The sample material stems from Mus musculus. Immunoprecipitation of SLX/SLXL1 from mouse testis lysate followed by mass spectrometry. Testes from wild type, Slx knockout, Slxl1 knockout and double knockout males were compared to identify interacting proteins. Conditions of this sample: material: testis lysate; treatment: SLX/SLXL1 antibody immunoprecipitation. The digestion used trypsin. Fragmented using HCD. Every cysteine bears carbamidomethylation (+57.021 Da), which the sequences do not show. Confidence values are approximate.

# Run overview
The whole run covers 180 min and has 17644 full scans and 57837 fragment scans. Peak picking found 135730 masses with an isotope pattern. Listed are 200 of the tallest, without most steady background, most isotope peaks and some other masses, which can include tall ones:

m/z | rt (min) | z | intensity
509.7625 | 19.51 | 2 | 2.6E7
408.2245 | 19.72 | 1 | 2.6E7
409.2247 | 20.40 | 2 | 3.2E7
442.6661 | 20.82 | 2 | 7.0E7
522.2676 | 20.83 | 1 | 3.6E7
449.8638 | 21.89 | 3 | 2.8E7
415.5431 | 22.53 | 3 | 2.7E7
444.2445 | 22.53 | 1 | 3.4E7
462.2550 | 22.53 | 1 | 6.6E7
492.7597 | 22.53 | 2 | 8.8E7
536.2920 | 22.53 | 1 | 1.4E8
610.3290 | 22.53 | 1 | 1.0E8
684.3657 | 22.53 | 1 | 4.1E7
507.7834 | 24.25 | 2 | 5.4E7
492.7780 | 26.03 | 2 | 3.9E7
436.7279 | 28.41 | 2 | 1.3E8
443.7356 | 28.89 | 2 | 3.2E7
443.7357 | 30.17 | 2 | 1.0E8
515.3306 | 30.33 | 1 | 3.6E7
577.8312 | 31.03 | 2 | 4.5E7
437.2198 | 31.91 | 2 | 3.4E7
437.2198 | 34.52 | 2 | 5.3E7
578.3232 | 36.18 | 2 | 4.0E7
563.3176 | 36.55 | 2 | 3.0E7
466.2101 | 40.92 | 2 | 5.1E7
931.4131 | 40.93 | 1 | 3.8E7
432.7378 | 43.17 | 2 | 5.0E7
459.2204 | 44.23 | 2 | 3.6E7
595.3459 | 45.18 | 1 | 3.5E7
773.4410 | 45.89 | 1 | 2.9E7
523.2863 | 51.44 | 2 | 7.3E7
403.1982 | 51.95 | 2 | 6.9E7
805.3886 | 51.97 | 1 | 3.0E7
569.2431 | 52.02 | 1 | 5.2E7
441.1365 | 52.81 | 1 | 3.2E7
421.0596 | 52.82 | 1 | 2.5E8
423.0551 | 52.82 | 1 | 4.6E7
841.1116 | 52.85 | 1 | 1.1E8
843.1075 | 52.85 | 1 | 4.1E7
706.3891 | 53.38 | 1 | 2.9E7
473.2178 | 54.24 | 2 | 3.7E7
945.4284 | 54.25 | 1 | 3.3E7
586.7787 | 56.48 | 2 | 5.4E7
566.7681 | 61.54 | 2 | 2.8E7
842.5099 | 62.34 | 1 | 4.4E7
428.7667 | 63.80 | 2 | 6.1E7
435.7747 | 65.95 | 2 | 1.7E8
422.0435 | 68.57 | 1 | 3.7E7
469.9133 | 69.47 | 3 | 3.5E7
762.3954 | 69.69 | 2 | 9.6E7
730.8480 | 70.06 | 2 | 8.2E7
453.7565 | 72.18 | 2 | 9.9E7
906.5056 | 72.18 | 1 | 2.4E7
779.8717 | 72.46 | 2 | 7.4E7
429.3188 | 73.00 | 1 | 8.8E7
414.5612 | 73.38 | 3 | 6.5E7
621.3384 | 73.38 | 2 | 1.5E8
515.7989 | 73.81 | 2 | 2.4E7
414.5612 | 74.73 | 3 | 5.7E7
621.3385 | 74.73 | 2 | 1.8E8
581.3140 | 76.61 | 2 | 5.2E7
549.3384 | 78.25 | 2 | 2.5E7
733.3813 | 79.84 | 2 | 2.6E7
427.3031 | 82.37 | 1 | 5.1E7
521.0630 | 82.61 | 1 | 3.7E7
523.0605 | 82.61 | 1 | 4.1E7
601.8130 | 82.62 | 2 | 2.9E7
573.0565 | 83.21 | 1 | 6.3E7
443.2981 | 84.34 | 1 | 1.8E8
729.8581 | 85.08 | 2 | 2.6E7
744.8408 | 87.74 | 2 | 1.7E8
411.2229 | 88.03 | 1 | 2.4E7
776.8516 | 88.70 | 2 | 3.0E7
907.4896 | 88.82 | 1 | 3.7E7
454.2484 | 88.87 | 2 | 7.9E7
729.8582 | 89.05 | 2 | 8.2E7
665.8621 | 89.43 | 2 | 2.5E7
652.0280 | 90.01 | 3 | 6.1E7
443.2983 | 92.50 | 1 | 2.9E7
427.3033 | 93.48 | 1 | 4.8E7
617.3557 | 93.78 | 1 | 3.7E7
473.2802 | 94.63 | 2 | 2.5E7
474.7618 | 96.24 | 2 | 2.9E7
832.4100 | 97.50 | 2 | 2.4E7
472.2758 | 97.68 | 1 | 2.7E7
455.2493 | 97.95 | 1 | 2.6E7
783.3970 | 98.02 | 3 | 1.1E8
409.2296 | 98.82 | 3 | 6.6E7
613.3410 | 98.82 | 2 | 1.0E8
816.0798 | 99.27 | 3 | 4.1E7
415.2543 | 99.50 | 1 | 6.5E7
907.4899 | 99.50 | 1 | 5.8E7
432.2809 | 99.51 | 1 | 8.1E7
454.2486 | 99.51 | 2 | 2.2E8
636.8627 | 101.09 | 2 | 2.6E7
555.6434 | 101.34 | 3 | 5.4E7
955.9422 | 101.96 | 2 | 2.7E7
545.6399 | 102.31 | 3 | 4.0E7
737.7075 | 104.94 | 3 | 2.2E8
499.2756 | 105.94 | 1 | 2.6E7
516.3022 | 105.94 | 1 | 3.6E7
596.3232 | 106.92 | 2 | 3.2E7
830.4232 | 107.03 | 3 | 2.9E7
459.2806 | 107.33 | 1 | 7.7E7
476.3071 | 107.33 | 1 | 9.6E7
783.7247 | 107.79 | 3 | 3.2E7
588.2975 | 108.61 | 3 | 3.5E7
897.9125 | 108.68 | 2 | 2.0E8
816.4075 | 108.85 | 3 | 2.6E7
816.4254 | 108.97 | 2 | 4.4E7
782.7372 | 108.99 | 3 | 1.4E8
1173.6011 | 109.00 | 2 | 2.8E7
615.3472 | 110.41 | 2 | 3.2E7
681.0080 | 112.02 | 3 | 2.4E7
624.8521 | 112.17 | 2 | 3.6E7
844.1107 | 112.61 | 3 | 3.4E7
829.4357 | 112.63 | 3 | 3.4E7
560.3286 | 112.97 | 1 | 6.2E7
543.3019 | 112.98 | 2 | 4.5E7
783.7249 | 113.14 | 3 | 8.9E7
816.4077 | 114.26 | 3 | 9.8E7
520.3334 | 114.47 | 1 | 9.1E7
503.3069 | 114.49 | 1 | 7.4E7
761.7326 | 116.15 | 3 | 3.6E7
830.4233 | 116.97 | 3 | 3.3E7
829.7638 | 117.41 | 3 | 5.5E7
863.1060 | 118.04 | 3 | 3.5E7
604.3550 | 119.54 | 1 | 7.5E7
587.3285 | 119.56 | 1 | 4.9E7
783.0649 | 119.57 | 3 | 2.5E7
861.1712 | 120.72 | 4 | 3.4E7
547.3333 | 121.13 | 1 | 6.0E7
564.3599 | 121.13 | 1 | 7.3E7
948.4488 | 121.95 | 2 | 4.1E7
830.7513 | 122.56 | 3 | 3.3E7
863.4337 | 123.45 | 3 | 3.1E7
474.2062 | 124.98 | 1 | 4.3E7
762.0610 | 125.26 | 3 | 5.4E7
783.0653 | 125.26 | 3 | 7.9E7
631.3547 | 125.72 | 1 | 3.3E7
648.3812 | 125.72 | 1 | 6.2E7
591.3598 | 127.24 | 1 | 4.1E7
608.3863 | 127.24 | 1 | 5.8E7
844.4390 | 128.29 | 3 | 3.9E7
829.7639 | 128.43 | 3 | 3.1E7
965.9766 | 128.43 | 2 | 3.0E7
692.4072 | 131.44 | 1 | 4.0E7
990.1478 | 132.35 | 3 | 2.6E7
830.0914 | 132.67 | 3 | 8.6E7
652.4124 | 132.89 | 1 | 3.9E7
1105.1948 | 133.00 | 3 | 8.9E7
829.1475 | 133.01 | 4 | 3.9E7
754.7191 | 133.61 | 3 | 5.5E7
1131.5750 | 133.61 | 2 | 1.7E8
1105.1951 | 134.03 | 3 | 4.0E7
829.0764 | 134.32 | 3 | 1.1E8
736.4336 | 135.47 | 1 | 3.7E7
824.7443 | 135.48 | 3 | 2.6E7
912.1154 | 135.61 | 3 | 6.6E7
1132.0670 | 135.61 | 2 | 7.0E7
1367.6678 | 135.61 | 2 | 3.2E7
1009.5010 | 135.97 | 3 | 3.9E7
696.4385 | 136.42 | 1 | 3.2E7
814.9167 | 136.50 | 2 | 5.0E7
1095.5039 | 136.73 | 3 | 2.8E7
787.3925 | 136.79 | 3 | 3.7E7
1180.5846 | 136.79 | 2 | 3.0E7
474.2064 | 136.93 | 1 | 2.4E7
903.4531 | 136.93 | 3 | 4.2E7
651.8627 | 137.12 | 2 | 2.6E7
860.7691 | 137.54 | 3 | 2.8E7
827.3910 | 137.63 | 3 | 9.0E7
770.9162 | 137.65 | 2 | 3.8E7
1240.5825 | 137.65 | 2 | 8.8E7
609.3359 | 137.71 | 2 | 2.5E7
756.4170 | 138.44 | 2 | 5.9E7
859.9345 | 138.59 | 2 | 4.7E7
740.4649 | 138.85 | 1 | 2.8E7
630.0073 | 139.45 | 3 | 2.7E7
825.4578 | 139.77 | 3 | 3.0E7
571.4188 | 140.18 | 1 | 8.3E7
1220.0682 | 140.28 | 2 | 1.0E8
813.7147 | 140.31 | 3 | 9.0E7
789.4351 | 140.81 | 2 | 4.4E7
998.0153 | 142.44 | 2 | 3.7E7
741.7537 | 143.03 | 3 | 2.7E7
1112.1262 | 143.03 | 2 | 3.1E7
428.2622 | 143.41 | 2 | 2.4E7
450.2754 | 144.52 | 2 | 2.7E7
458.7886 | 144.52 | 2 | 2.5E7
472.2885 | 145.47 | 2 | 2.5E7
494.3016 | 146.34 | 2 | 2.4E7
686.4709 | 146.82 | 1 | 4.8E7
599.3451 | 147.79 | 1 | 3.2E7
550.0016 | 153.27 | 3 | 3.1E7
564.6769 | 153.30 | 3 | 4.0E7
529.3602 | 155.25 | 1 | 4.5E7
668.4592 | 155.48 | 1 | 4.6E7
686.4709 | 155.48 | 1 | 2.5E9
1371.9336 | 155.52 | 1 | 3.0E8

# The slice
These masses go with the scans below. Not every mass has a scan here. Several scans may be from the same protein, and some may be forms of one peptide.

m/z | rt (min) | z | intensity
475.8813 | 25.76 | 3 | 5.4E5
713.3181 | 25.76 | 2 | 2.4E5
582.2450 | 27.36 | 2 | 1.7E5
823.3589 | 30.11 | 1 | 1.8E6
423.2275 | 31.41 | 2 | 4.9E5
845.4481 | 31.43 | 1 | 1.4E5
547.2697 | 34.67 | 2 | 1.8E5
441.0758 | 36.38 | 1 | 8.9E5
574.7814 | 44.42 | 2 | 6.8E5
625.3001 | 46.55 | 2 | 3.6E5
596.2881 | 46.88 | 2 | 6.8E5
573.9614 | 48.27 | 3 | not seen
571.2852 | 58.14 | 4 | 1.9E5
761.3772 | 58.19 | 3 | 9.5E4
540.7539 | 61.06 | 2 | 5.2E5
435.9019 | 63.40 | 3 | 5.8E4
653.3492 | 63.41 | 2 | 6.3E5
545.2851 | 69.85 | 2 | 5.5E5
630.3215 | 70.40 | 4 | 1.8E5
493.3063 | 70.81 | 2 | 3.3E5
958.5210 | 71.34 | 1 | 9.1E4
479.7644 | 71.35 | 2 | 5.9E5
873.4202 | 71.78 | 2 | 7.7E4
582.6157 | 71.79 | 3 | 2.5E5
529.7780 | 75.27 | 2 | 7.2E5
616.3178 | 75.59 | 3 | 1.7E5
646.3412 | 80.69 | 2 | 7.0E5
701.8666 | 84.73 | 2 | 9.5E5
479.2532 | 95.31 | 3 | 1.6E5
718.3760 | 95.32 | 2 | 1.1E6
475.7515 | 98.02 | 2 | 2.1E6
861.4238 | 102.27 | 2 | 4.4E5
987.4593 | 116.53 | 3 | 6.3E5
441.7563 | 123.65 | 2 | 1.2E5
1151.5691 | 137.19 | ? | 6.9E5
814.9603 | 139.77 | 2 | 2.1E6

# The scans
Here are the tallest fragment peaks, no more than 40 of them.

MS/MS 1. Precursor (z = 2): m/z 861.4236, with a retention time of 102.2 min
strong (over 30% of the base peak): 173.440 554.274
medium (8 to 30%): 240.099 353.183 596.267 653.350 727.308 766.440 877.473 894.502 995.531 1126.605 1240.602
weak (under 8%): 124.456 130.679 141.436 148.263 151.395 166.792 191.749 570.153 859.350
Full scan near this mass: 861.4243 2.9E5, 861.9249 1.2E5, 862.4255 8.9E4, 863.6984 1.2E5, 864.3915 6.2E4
Best match: [-17.0265]-QQIENMTQLVGQHGR (prob. 99%)
Source protein: Coiled-coil domain-containing protein 158 (Ccdc158, Q8CDI6)
Fragment matches: 554.274 [y5], 653.350 [y6], 766.440 [y7], 894.502 [y8], 995.531 [y9], 1240.602 [y11], 240.099 [b2], 353.183 [b3], 596.267 [b5], 727.308 [b6], 877.473 [y8-NH3]

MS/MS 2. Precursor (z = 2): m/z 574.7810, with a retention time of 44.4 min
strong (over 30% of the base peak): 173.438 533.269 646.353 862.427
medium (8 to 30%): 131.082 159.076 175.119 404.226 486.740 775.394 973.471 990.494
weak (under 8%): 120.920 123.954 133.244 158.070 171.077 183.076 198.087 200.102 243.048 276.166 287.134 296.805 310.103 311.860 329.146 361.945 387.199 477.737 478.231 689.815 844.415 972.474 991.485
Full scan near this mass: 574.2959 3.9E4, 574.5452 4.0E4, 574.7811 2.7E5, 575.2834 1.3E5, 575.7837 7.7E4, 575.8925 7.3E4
Best match: SAQSELEQTR (prob. 99%)
Source protein: Coiled-coil domain-containing protein 158 (Ccdc158, Q8CDI6)
Fragment matches: 175.119 [y1], 276.166 [y2], 404.226 [y3], 533.269 [y4], 646.353 [y5], 775.394 [y6], 862.427 [y7], 990.494 [y8], 159.076 [b2], 287.134 [b3], 387.199 [y3-NH3], 844.415 [y7-H2O], 972.474 [y8-H2O], 973.471 [y8-NH3], 486.740 [y8-H2O^2+], 131.082 [a2], 200.102 [internal AQ]

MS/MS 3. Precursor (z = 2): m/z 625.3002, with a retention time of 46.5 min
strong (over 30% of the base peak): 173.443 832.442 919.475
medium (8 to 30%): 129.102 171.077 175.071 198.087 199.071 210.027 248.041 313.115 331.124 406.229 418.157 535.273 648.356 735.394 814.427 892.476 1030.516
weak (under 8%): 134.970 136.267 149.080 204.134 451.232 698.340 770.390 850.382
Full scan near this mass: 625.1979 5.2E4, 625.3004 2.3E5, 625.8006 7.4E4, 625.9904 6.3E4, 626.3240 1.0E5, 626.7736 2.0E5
Best match: DSQSPSLETTGK (prob. 99%)
Source protein: Coiled-coil domain-containing protein 158 (Ccdc158, Q8CDI6)
Fragment matches: 204.134 [y2], 406.229 [y4], 535.273 [y5], 648.356 [y6], 735.394 [y7], 832.442 [y8], 919.475 [y9], 331.124 [b3], 418.157 [b4], 129.102 [y1-H2O], 814.427 [y8-H2O], 451.232 [y9-H2O^2+], 313.115 [b3-H2O], 175.071 [a2]

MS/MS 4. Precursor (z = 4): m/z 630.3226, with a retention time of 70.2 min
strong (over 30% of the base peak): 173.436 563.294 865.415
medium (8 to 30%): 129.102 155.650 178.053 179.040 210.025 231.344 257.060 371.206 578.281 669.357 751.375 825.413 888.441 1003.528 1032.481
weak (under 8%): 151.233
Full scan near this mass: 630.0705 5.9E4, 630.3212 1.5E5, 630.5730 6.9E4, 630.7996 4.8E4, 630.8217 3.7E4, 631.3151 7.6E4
Best match: KSPVHSLLTSSAEESVNSTPQYR as its M+1 isotope (prob. 60%)
Source protein: Coiled-coil domain-containing protein 158 (Ccdc158, Q8CDI6), if the peptide is right
Fragment matches: 563.294 [y4], 751.375 [y6], 865.415 [y7], 669.357 [b13^2+]

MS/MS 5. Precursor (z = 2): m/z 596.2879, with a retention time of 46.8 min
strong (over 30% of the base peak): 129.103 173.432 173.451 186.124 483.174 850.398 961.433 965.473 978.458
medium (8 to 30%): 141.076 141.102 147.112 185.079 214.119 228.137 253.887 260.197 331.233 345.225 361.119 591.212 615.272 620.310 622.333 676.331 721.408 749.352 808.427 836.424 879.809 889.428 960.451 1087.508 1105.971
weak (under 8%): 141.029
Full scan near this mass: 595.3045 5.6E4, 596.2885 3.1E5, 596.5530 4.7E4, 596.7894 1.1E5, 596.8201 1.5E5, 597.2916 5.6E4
Best match: NVQTECEALK (prob. 99%)
Source protein: Coiled-coil domain-containing protein 158 (Ccdc158, Q8CDI6)
Fragment matches: 147.112 [y1], 260.197 [y2], 331.233 [y3], 620.310 [y5], 749.352 [y6], 850.398 [y7], 978.458 [y8], 214.119 [b2], 129.103 [y1-H2O], 960.451 [y8-H2O], 961.433 [y8-NH3], 186.124 [a2], 361.119 [internal CEA]

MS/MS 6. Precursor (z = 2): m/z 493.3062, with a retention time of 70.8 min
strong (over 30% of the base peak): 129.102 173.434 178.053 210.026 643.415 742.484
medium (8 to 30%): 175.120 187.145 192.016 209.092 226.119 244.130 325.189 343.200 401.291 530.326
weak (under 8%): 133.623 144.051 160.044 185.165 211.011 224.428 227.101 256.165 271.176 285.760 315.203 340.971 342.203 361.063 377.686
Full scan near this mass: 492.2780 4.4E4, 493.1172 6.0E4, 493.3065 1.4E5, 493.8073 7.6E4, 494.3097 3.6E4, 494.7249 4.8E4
Best match: DKVIEILR (prob. 99%)
Source protein: Coiled-coil domain-containing protein 158 (Ccdc158, Q8CDI6)
Fragment matches: 175.120 [y1], 401.291 [y3], 530.326 [y4], 643.415 [y5], 742.484 [y6], 244.130 [b2], 343.200 [b3], 271.176 [y2-NH3], 226.119 [b2-H2O], 227.101 [b2-NH3], 325.189 [b3-H2O], 315.203 [a3], 342.203 [internal VIE]

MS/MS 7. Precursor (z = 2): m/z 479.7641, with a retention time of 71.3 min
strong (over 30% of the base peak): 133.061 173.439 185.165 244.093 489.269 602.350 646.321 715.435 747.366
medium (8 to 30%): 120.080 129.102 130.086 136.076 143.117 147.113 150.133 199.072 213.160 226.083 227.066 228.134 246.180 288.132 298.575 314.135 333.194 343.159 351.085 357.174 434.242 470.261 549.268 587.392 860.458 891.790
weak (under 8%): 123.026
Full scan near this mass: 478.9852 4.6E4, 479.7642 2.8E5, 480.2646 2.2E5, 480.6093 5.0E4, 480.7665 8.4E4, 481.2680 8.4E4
Best match: DQLLNEVK (prob. 99%)
Source protein: Coiled-coil domain-containing protein 158 (Ccdc158, Q8CDI6)
Fragment matches: 147.113 [y1], 246.180 [y2], 489.269 [y4], 602.350 [y5], 715.435 [y6], 244.093 [b2], 357.174 [b3], 470.261 [b4], 129.102 [y1-H2O], 130.086 [y1-NH3], 226.083 [b2-H2O], 227.066 [b2-NH3], 343.159 [internal NEV]

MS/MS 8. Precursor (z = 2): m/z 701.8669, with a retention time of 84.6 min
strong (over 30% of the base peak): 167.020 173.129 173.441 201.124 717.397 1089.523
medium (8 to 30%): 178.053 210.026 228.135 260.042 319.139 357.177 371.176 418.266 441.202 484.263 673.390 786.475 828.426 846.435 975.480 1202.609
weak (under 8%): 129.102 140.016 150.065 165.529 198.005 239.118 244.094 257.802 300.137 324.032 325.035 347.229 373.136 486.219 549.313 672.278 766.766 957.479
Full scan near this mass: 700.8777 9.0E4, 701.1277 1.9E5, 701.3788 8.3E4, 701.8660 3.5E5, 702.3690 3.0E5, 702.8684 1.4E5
Best match: TVINEEPAMALSK (prob. 99%)
Source protein: Coiled-coil domain-containing protein 158 (Ccdc158, Q8CDI6)
Fragment matches: 347.229 [y3], 418.266 [y4], 717.397 [y7], 846.435 [y8], 975.480 [y9], 1089.523 [y10], 1202.609 [y11], 201.124 [b2], 129.102 [y1-H2O], 828.426 [y8-H2O], 957.479 [y9-H2O], 173.129 [a2], 228.135 [internal IN], 244.094 [internal NE], 300.137 [internal PAM], 357.177 [internal INE], 371.176 [internal PAMA], 373.136 [internal NEE], 484.263 [internal PAMAL], 486.219 [internal INEE]

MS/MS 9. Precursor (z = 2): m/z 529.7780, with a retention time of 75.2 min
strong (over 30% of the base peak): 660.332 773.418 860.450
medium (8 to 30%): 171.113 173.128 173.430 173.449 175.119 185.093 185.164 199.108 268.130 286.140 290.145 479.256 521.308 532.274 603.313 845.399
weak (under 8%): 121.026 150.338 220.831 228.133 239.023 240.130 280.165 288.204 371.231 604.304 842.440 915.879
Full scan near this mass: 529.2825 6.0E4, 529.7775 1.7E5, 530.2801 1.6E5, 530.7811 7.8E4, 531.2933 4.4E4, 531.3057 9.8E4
Best match: TPSLGALEDR (prob. 99%)
Source protein: Coiled-coil domain-containing protein 158 (Ccdc158, Q8CDI6)
Fragment matches: 175.119 [y1], 290.145 [y2], 532.274 [y4], 603.313 [y5], 660.332 [y6], 773.418 [y7], 860.450 [y8], 479.256 [y9^2+], 199.108 [b2], 286.140 [b3], 842.440 [y8-H2O], 268.130 [b3-H2O], 171.113 [a2], 185.093 [internal PS]

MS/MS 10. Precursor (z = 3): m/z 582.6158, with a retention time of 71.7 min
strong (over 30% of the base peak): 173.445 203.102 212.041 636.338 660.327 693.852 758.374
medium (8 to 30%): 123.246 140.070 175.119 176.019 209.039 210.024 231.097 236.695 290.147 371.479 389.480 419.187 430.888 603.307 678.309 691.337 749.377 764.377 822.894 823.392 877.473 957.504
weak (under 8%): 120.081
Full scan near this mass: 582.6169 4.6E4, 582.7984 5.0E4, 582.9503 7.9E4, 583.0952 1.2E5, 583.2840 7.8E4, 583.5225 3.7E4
Compared with scan 9, this peptide measures about 687.28 Da heavier. Recurring here: that scan's y1, y2, y5 and y6. Moved by the same mass, divided by the ion's charge: that scan's y9^2+ to 822.894 (y15^2+ here).
Best match: TEEDGRTPSLGALEDR (prob. 99%)
Source protein: Coiled-coil domain-containing protein 158 (Ccdc158, Q8CDI6)
Fragment matches: 175.119 [y1], 290.147 [y2], 419.187 [y3], 603.307 [y5], 660.327 [y6], 957.504 [y9], 636.338 [y12^2+], 693.852 [y13^2+], 758.374 [y14^2+], 822.894 [y15^2+], 231.097 [b2], 203.102 [a2], 823.392 [y15^2+ M+1]

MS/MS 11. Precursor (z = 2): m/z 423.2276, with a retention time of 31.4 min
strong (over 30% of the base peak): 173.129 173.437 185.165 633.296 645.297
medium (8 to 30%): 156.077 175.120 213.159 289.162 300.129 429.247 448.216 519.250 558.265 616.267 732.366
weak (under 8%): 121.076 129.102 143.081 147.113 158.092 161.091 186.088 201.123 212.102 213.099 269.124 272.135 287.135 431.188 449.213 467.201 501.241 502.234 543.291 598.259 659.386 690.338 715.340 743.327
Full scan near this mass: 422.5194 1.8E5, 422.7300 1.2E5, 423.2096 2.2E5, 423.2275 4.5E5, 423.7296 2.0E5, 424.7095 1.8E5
Best match: LVNAGSER (prob. 95%)
Source protein: Coiled-coil domain-containing protein 158 (Ccdc158, Q8CDI6)
Fragment matches: 175.120 [y1], 448.216 [y4], 519.250 [y5], 633.296 [y6], 732.366 [y7], 213.159 [b2], 158.092 [y1-NH3], 287.135 [y2-NH3], 431.188 [y4-NH3], 501.241 [y5-H2O], 616.267 [y6-NH3], 715.340 [y7-NH3], 185.165 [a2], 186.088 [internal NA]

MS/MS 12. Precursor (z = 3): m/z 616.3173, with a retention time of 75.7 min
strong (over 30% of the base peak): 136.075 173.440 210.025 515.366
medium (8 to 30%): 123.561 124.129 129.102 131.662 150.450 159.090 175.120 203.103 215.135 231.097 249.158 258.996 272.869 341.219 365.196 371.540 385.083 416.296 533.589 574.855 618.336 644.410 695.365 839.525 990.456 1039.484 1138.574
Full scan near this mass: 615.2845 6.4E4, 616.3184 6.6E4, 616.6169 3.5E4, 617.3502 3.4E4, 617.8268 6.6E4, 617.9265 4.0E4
Best match: TELNHLSEDYEVLKR as its M+1 isotope (prob. 99%)
Source protein: Coiled-coil domain-containing protein 158 (Ccdc158, Q8CDI6)
Fragment matches: 175.120 [y1], 416.296 [y3], 515.366 [y4], 644.410 [y5], 1138.574 [y9], 231.097 [b2], 1039.484 [b9], 203.103 [a2], 365.196 [internal LNH], 136.075 [imm(Y)]

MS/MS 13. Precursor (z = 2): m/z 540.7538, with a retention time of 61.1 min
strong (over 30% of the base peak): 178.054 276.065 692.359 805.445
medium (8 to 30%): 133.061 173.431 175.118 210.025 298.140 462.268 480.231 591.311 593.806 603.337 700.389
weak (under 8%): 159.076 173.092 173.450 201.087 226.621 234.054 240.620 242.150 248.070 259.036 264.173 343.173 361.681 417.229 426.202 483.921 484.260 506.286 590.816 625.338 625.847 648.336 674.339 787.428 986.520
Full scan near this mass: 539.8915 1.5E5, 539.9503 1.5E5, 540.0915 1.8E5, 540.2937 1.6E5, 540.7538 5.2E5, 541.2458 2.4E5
Best match: DCITESSLR (prob. 99%)
Source protein: Coiled-coil domain-containing protein 158 (Ccdc158, Q8CDI6)
Fragment matches: 175.118 [y1], 462.268 [y4], 591.311 [y5], 692.359 [y6], 805.445 [y7], 276.065 [b2], 787.428 [y7-H2O], 248.070 [a2]

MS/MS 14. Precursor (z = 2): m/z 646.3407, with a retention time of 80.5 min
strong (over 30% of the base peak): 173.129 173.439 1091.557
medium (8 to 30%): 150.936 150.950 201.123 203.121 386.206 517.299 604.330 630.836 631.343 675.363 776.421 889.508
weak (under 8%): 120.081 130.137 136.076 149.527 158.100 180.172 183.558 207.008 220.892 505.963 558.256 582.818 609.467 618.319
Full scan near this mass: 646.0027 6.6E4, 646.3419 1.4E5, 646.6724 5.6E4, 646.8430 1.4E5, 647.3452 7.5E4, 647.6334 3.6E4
Best match: TVSDLTASLQEK (prob. 99%)
Source protein: Coiled-coil domain-containing protein 158 (Ccdc158, Q8CDI6)
Fragment matches: 517.299 [y4], 604.330 [y5], 675.363 [y6], 776.421 [y7], 889.508 [y8], 1091.557 [y10], 201.123 [b2], 386.206 [y3-H2O], 173.129 [a2]

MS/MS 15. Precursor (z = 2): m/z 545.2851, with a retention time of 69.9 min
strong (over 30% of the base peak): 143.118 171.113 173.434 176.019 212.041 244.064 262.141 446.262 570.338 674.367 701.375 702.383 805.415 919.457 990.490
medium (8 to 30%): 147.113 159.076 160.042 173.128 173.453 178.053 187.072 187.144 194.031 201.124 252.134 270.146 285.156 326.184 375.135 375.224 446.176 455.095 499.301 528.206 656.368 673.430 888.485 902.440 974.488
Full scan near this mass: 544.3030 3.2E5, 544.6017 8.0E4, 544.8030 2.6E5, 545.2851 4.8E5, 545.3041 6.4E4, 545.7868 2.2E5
Best match: VANMEVALDK (prob. 99%)
Source protein: Coiled-coil domain-containing protein 158 (Ccdc158, Q8CDI6)
Fragment matches: 147.113 [y1], 262.141 [y2], 375.224 [y3], 446.262 [y4], 674.367 [y6], 805.415 [y7], 919.457 [y8], 990.490 [y9], 171.113 [b2], 285.156 [b3], 656.368 [y6-H2O], 902.440 [y8-NH3], 528.206 [b5-NH3], 143.118 [a2], 375.135 [internal NME]

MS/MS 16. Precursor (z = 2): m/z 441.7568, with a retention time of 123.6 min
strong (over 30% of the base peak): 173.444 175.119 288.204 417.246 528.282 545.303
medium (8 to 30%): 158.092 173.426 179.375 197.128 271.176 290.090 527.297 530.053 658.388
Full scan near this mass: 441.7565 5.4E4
Best match: [-17.0265]-QLLQEIR (prob. 40%); [-17.0265]-QLLQELR (prob. 40%); [-17.0265]-QLIQELR (prob. 15%)
These differ only by I and L, which have the same mass.
Source protein: Coiled-coil domain-containing protein 158 (Ccdc158, Q8CDI6) (or a close relative)
Fragment matches (top candidate): 175.119 [y1], 288.204 [y2], 417.246 [y3], 545.303 [y4], 658.388 [y5], 158.092 [y1-NH3], 271.176 [y2-NH3], 527.297 [y4-H2O], 528.282 [y4-NH3], 197.128 [a2]

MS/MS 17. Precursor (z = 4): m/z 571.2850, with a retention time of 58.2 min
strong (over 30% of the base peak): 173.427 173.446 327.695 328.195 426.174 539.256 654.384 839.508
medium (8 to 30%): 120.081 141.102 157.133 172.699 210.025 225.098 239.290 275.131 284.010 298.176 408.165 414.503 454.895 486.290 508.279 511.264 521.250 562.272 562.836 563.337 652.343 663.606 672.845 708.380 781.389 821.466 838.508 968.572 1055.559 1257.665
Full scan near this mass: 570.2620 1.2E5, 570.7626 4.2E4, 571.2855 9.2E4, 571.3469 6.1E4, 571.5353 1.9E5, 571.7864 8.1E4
Best match: SHSNIPSSQSTTSFLSHHSIK (prob. 90%)
Source protein: Coiled-coil domain-containing protein 158 (Ccdc158, Q8CDI6)
Fragment matches: 708.380 [y6], 821.466 [y7], 1055.559 [y9], 1257.665 [y11], 672.845 [y12^2+], 225.098 [b2], 426.174 [b4], 539.256 [b5], 408.165 [b4-H2O], 521.250 [b5-H2O], 511.264 [a5], 298.176 [internal IPS], 120.081 [imm(F)]

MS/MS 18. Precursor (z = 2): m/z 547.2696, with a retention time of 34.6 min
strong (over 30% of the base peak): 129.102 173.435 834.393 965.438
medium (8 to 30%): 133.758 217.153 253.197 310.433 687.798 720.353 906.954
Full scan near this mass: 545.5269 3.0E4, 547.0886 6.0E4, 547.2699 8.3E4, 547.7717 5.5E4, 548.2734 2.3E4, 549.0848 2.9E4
Best match: KMNLESSER (prob. 90%)
Source protein: Coiled-coil domain-containing protein 158 (Ccdc158, Q8CDI6)
Fragment matches: 720.353 [y6], 834.393 [y7], 965.438 [y8]

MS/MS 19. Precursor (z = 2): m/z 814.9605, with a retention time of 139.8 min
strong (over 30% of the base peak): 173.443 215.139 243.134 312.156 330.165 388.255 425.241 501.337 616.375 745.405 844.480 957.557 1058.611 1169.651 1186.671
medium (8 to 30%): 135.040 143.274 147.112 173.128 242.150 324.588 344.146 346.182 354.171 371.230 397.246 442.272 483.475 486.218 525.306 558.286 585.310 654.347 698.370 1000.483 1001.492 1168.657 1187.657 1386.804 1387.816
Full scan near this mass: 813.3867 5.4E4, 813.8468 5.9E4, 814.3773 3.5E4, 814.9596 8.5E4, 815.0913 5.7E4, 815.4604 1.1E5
Best match: LESLQTLVEDLQLK (prob. 99%)
Source protein: Coiled-coil domain-containing protein 158 (Ccdc158, Q8CDI6)
Fragment matches: 147.112 [y1], 388.255 [y3], 501.337 [y4], 616.375 [y5], 745.405 [y6], 844.480 [y7], 957.557 [y8], 1058.611 [y9], 1186.671 [y10], 1386.804 [y12], 243.134 [b2], 330.165 [b3], 371.230 [y3-NH3], 1168.657 [y10-H2O], 1169.651 [y10-NH3], 312.156 [b3-H2O], 425.241 [b4-H2O], 654.347 [b6-H2O], 215.139 [a2], 242.150 [internal LQ], 344.146 [internal VED], 486.218 [internal EDLQ], 1387.816 [y12 M+1]

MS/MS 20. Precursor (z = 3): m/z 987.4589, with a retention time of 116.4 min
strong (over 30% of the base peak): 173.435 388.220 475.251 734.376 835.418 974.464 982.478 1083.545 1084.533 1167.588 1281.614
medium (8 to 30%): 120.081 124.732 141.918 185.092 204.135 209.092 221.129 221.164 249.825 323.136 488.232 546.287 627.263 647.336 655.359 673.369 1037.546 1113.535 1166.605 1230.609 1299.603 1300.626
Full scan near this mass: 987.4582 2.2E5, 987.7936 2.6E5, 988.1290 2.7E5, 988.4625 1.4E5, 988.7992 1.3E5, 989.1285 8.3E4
Best match: EPVPLHPGDLEDPSSCFTFTSTASPSGK (prob. 90%)
Source protein: Coiled-coil domain-containing protein 158 (Ccdc158, Q8CDI6)
Fragment matches: 204.135 [y2], 388.220 [y4], 475.251 [y5], 546.287 [y6], 647.336 [y7], 734.376 [y8], 835.418 [y9], 982.478 [y10], 1083.545 [y11], 1230.609 [y12], 673.369 [b6], 1299.603 [b12], 209.092 [b2-H2O], 655.359 [b6-H2O], 1037.546 [b10-H2O], 1166.605 [b11-H2O], 1281.614 [b12-H2O], 185.092 [internal PS], 627.263 [internal PGDLED], 120.081 [imm(F)]

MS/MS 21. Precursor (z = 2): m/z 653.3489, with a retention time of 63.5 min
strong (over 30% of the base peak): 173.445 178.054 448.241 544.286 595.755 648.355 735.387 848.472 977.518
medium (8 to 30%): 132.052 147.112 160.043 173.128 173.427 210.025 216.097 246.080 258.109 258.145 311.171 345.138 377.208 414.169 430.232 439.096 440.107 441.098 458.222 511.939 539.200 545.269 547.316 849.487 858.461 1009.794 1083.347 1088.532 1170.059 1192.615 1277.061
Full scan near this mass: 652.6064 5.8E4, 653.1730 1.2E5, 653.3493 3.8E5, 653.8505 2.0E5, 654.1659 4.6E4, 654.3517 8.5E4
Best match: LSQELSTVATEK (prob. 99%)
Source protein: Coiled-coil domain-containing protein 158 (Ccdc158, Q8CDI6)
Fragment matches: 147.112 [y1], 377.208 [y3], 448.241 [y4], 547.316 [y5], 648.355 [y6], 735.387 [y7], 848.472 [y8], 977.518 [y9], 1192.615 [y11], 458.222 [b4], 858.461 [b8], 258.145 [y2-H2O], 430.232 [y4-H2O], 1088.532 [y10-NH3], 544.286 [y10-H2O^2+], 311.171 [b3-H2O], 173.128 [a2], 216.097 [internal SQ], 258.109 [internal QE], 345.138 [internal SQE]

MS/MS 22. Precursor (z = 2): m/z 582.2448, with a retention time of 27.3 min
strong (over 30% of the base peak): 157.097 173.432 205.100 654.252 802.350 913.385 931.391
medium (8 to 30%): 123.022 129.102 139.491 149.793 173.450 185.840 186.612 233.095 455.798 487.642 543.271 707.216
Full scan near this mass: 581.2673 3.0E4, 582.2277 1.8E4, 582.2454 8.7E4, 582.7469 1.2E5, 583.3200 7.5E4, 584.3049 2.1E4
Best match: TMEGSDGHAMK (prob. 90%)
Source protein: Coiled-coil domain-containing protein 158 (Ccdc158, Q8CDI6)
Fragment matches: 543.271 [y5], 802.350 [y8], 931.391 [y9], 233.095 [b2], 129.102 [y1-H2O], 913.385 [y9-H2O], 205.100 [a2]

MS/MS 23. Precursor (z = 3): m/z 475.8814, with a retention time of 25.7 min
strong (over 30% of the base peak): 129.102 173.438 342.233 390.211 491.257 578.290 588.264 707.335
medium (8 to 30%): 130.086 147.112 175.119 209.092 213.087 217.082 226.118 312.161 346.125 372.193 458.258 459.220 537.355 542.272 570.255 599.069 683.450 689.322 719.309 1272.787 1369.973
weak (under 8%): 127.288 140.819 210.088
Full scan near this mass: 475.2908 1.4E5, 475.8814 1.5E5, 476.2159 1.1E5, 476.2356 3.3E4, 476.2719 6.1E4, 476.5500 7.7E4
Best match: NKSEEMESTTNR (prob. 98%)
Source protein: Coiled-coil domain-containing protein 158 (Ccdc158, Q8CDI6)
Fragment matches: 175.119 [y1], 390.211 [y3], 491.257 [y4], 578.290 [y5], 707.335 [y6], 459.220 [b4], 588.264 [b5], 719.309 [b6], 689.322 [y6-H2O], 226.118 [b2-NH3], 570.255 [b5-H2O], 217.082 [internal SE], 346.125 [internal SEE]

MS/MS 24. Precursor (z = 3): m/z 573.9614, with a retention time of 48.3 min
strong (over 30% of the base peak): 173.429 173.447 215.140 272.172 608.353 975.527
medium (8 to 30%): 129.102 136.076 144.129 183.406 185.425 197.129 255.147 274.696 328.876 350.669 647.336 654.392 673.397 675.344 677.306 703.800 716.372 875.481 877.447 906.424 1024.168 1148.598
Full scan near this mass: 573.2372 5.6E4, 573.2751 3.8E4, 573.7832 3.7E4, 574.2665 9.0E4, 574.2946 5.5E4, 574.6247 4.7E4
Best match: ELQGPGYTSNSSVKPR (prob. 90%)
Source protein: Coiled-coil domain-containing protein 158 (Ccdc158, Q8CDI6)
Fragment matches: 272.172 [y2], 673.397 [y6], 975.527 [y9], 675.344 [y13^2+], 255.147 [y2-NH3], 215.140 [a2], 136.076 [imm(Y)]

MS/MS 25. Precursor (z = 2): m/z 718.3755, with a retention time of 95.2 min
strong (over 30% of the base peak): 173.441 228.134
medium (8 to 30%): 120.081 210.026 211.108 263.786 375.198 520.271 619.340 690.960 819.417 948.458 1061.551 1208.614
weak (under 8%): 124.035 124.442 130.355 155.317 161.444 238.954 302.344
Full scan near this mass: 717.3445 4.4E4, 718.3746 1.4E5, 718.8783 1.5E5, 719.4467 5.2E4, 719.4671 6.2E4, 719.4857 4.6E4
Best match: VQFLEEAVTSANK (prob. 99%)
Source protein: Coiled-coil domain-containing protein 158 (Ccdc158, Q8CDI6)
Fragment matches: 520.271 [y5], 619.340 [y6], 819.417 [y8], 948.458 [y9], 1061.551 [y10], 1208.614 [y11], 228.134 [b2], 375.198 [b3], 211.108 [b2-NH3], 120.081 [imm(F)]

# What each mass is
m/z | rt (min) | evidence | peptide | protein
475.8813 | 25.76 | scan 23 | NKSEEMESTTNR | Ccdc158
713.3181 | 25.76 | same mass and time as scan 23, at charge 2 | NKSEEMESTTNR | Ccdc158
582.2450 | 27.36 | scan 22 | TMEGSDGHAMK | Ccdc158
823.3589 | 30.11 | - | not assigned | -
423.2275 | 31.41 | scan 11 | LVNAGSER | Ccdc158
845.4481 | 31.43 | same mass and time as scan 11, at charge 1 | LVNAGSER | Ccdc158
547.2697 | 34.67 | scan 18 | KMNLESSER | Ccdc158
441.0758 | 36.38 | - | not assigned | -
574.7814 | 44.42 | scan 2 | SAQSELEQTR | Ccdc158
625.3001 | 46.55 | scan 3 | DSQSPSLETTGK | Ccdc158
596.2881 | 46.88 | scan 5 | NVQTECEALK | Ccdc158
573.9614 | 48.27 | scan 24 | ELQGPGYTSNSSVKPR | Ccdc158
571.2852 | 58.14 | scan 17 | SHSNIPSSQSTTSFLSHHSIK | Ccdc158
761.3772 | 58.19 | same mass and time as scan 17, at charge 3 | SHSNIPSSQSTTSFLSHHSIK | Ccdc158
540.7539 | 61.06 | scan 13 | DCITESSLR | Ccdc158
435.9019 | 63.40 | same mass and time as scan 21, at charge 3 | LSQELSTVATEK | Ccdc158
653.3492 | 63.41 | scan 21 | LSQELSTVATEK | Ccdc158
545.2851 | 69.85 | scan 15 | VANMEVALDK | Ccdc158
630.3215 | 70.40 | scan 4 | KSPVHSLLTSSAEESVNSTPQYR as its M+1 isotope (uncertain) | Ccdc158, if the peptide is right
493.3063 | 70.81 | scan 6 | DKVIEILR | Ccdc158
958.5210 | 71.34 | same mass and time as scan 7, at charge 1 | DQLLNEVK | Ccdc158
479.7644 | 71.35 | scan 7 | DQLLNEVK | Ccdc158
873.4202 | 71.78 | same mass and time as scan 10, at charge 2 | TEEDGRTPSLGALEDR | Ccdc158
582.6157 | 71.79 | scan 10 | TEEDGRTPSLGALEDR | Ccdc158
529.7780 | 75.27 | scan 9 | TPSLGALEDR | Ccdc158
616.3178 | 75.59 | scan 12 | TELNHLSEDYEVLKR as its M+1 isotope | Ccdc158
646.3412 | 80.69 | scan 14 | TVSDLTASLQEK | Ccdc158
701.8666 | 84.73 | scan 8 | TVINEEPAMALSK | Ccdc158
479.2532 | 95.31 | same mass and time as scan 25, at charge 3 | VQFLEEAVTSANK | Ccdc158
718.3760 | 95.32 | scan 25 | VQFLEEAVTSANK | Ccdc158
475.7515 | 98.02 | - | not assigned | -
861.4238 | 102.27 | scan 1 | [-17.0265]-QQIENMTQLVGQHGR | Ccdc158
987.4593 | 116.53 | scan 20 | EPVPLHPGDLEDPSSCFTFTSTASPSGK | Ccdc158
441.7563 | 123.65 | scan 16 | [-17.0265]-QLLQEIR (I or L uncertain) | Ccdc158 (or a close relative)
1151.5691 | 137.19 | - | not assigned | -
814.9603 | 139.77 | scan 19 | LESLQTLVEDLQLK | Ccdc158

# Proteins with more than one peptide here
- Scans 1, 2, 3, 5, 6, 7, 8, 9, 10, 11, 12, 13, 14, 15, 16, 17, 18, 19, 20, 21, 22, 23, 24 and 25: 24 peptides of Coiled-coil domain-containing protein 158 (Ccdc158, Q8CDI6). These scans cover residues 487-507, 544-553, 560-582, 636-643, 655-662, 666-680, 684-695, 702-711, 716-726, 749-761, 773-784, 805-814, 842-857, 867-887, 901-936, 939-947, 974-1001, 1049-1060 and 1069-1082 of its 1109 residues. 1 of the peptides could also come from a close relative. Scan 4 may belong here too.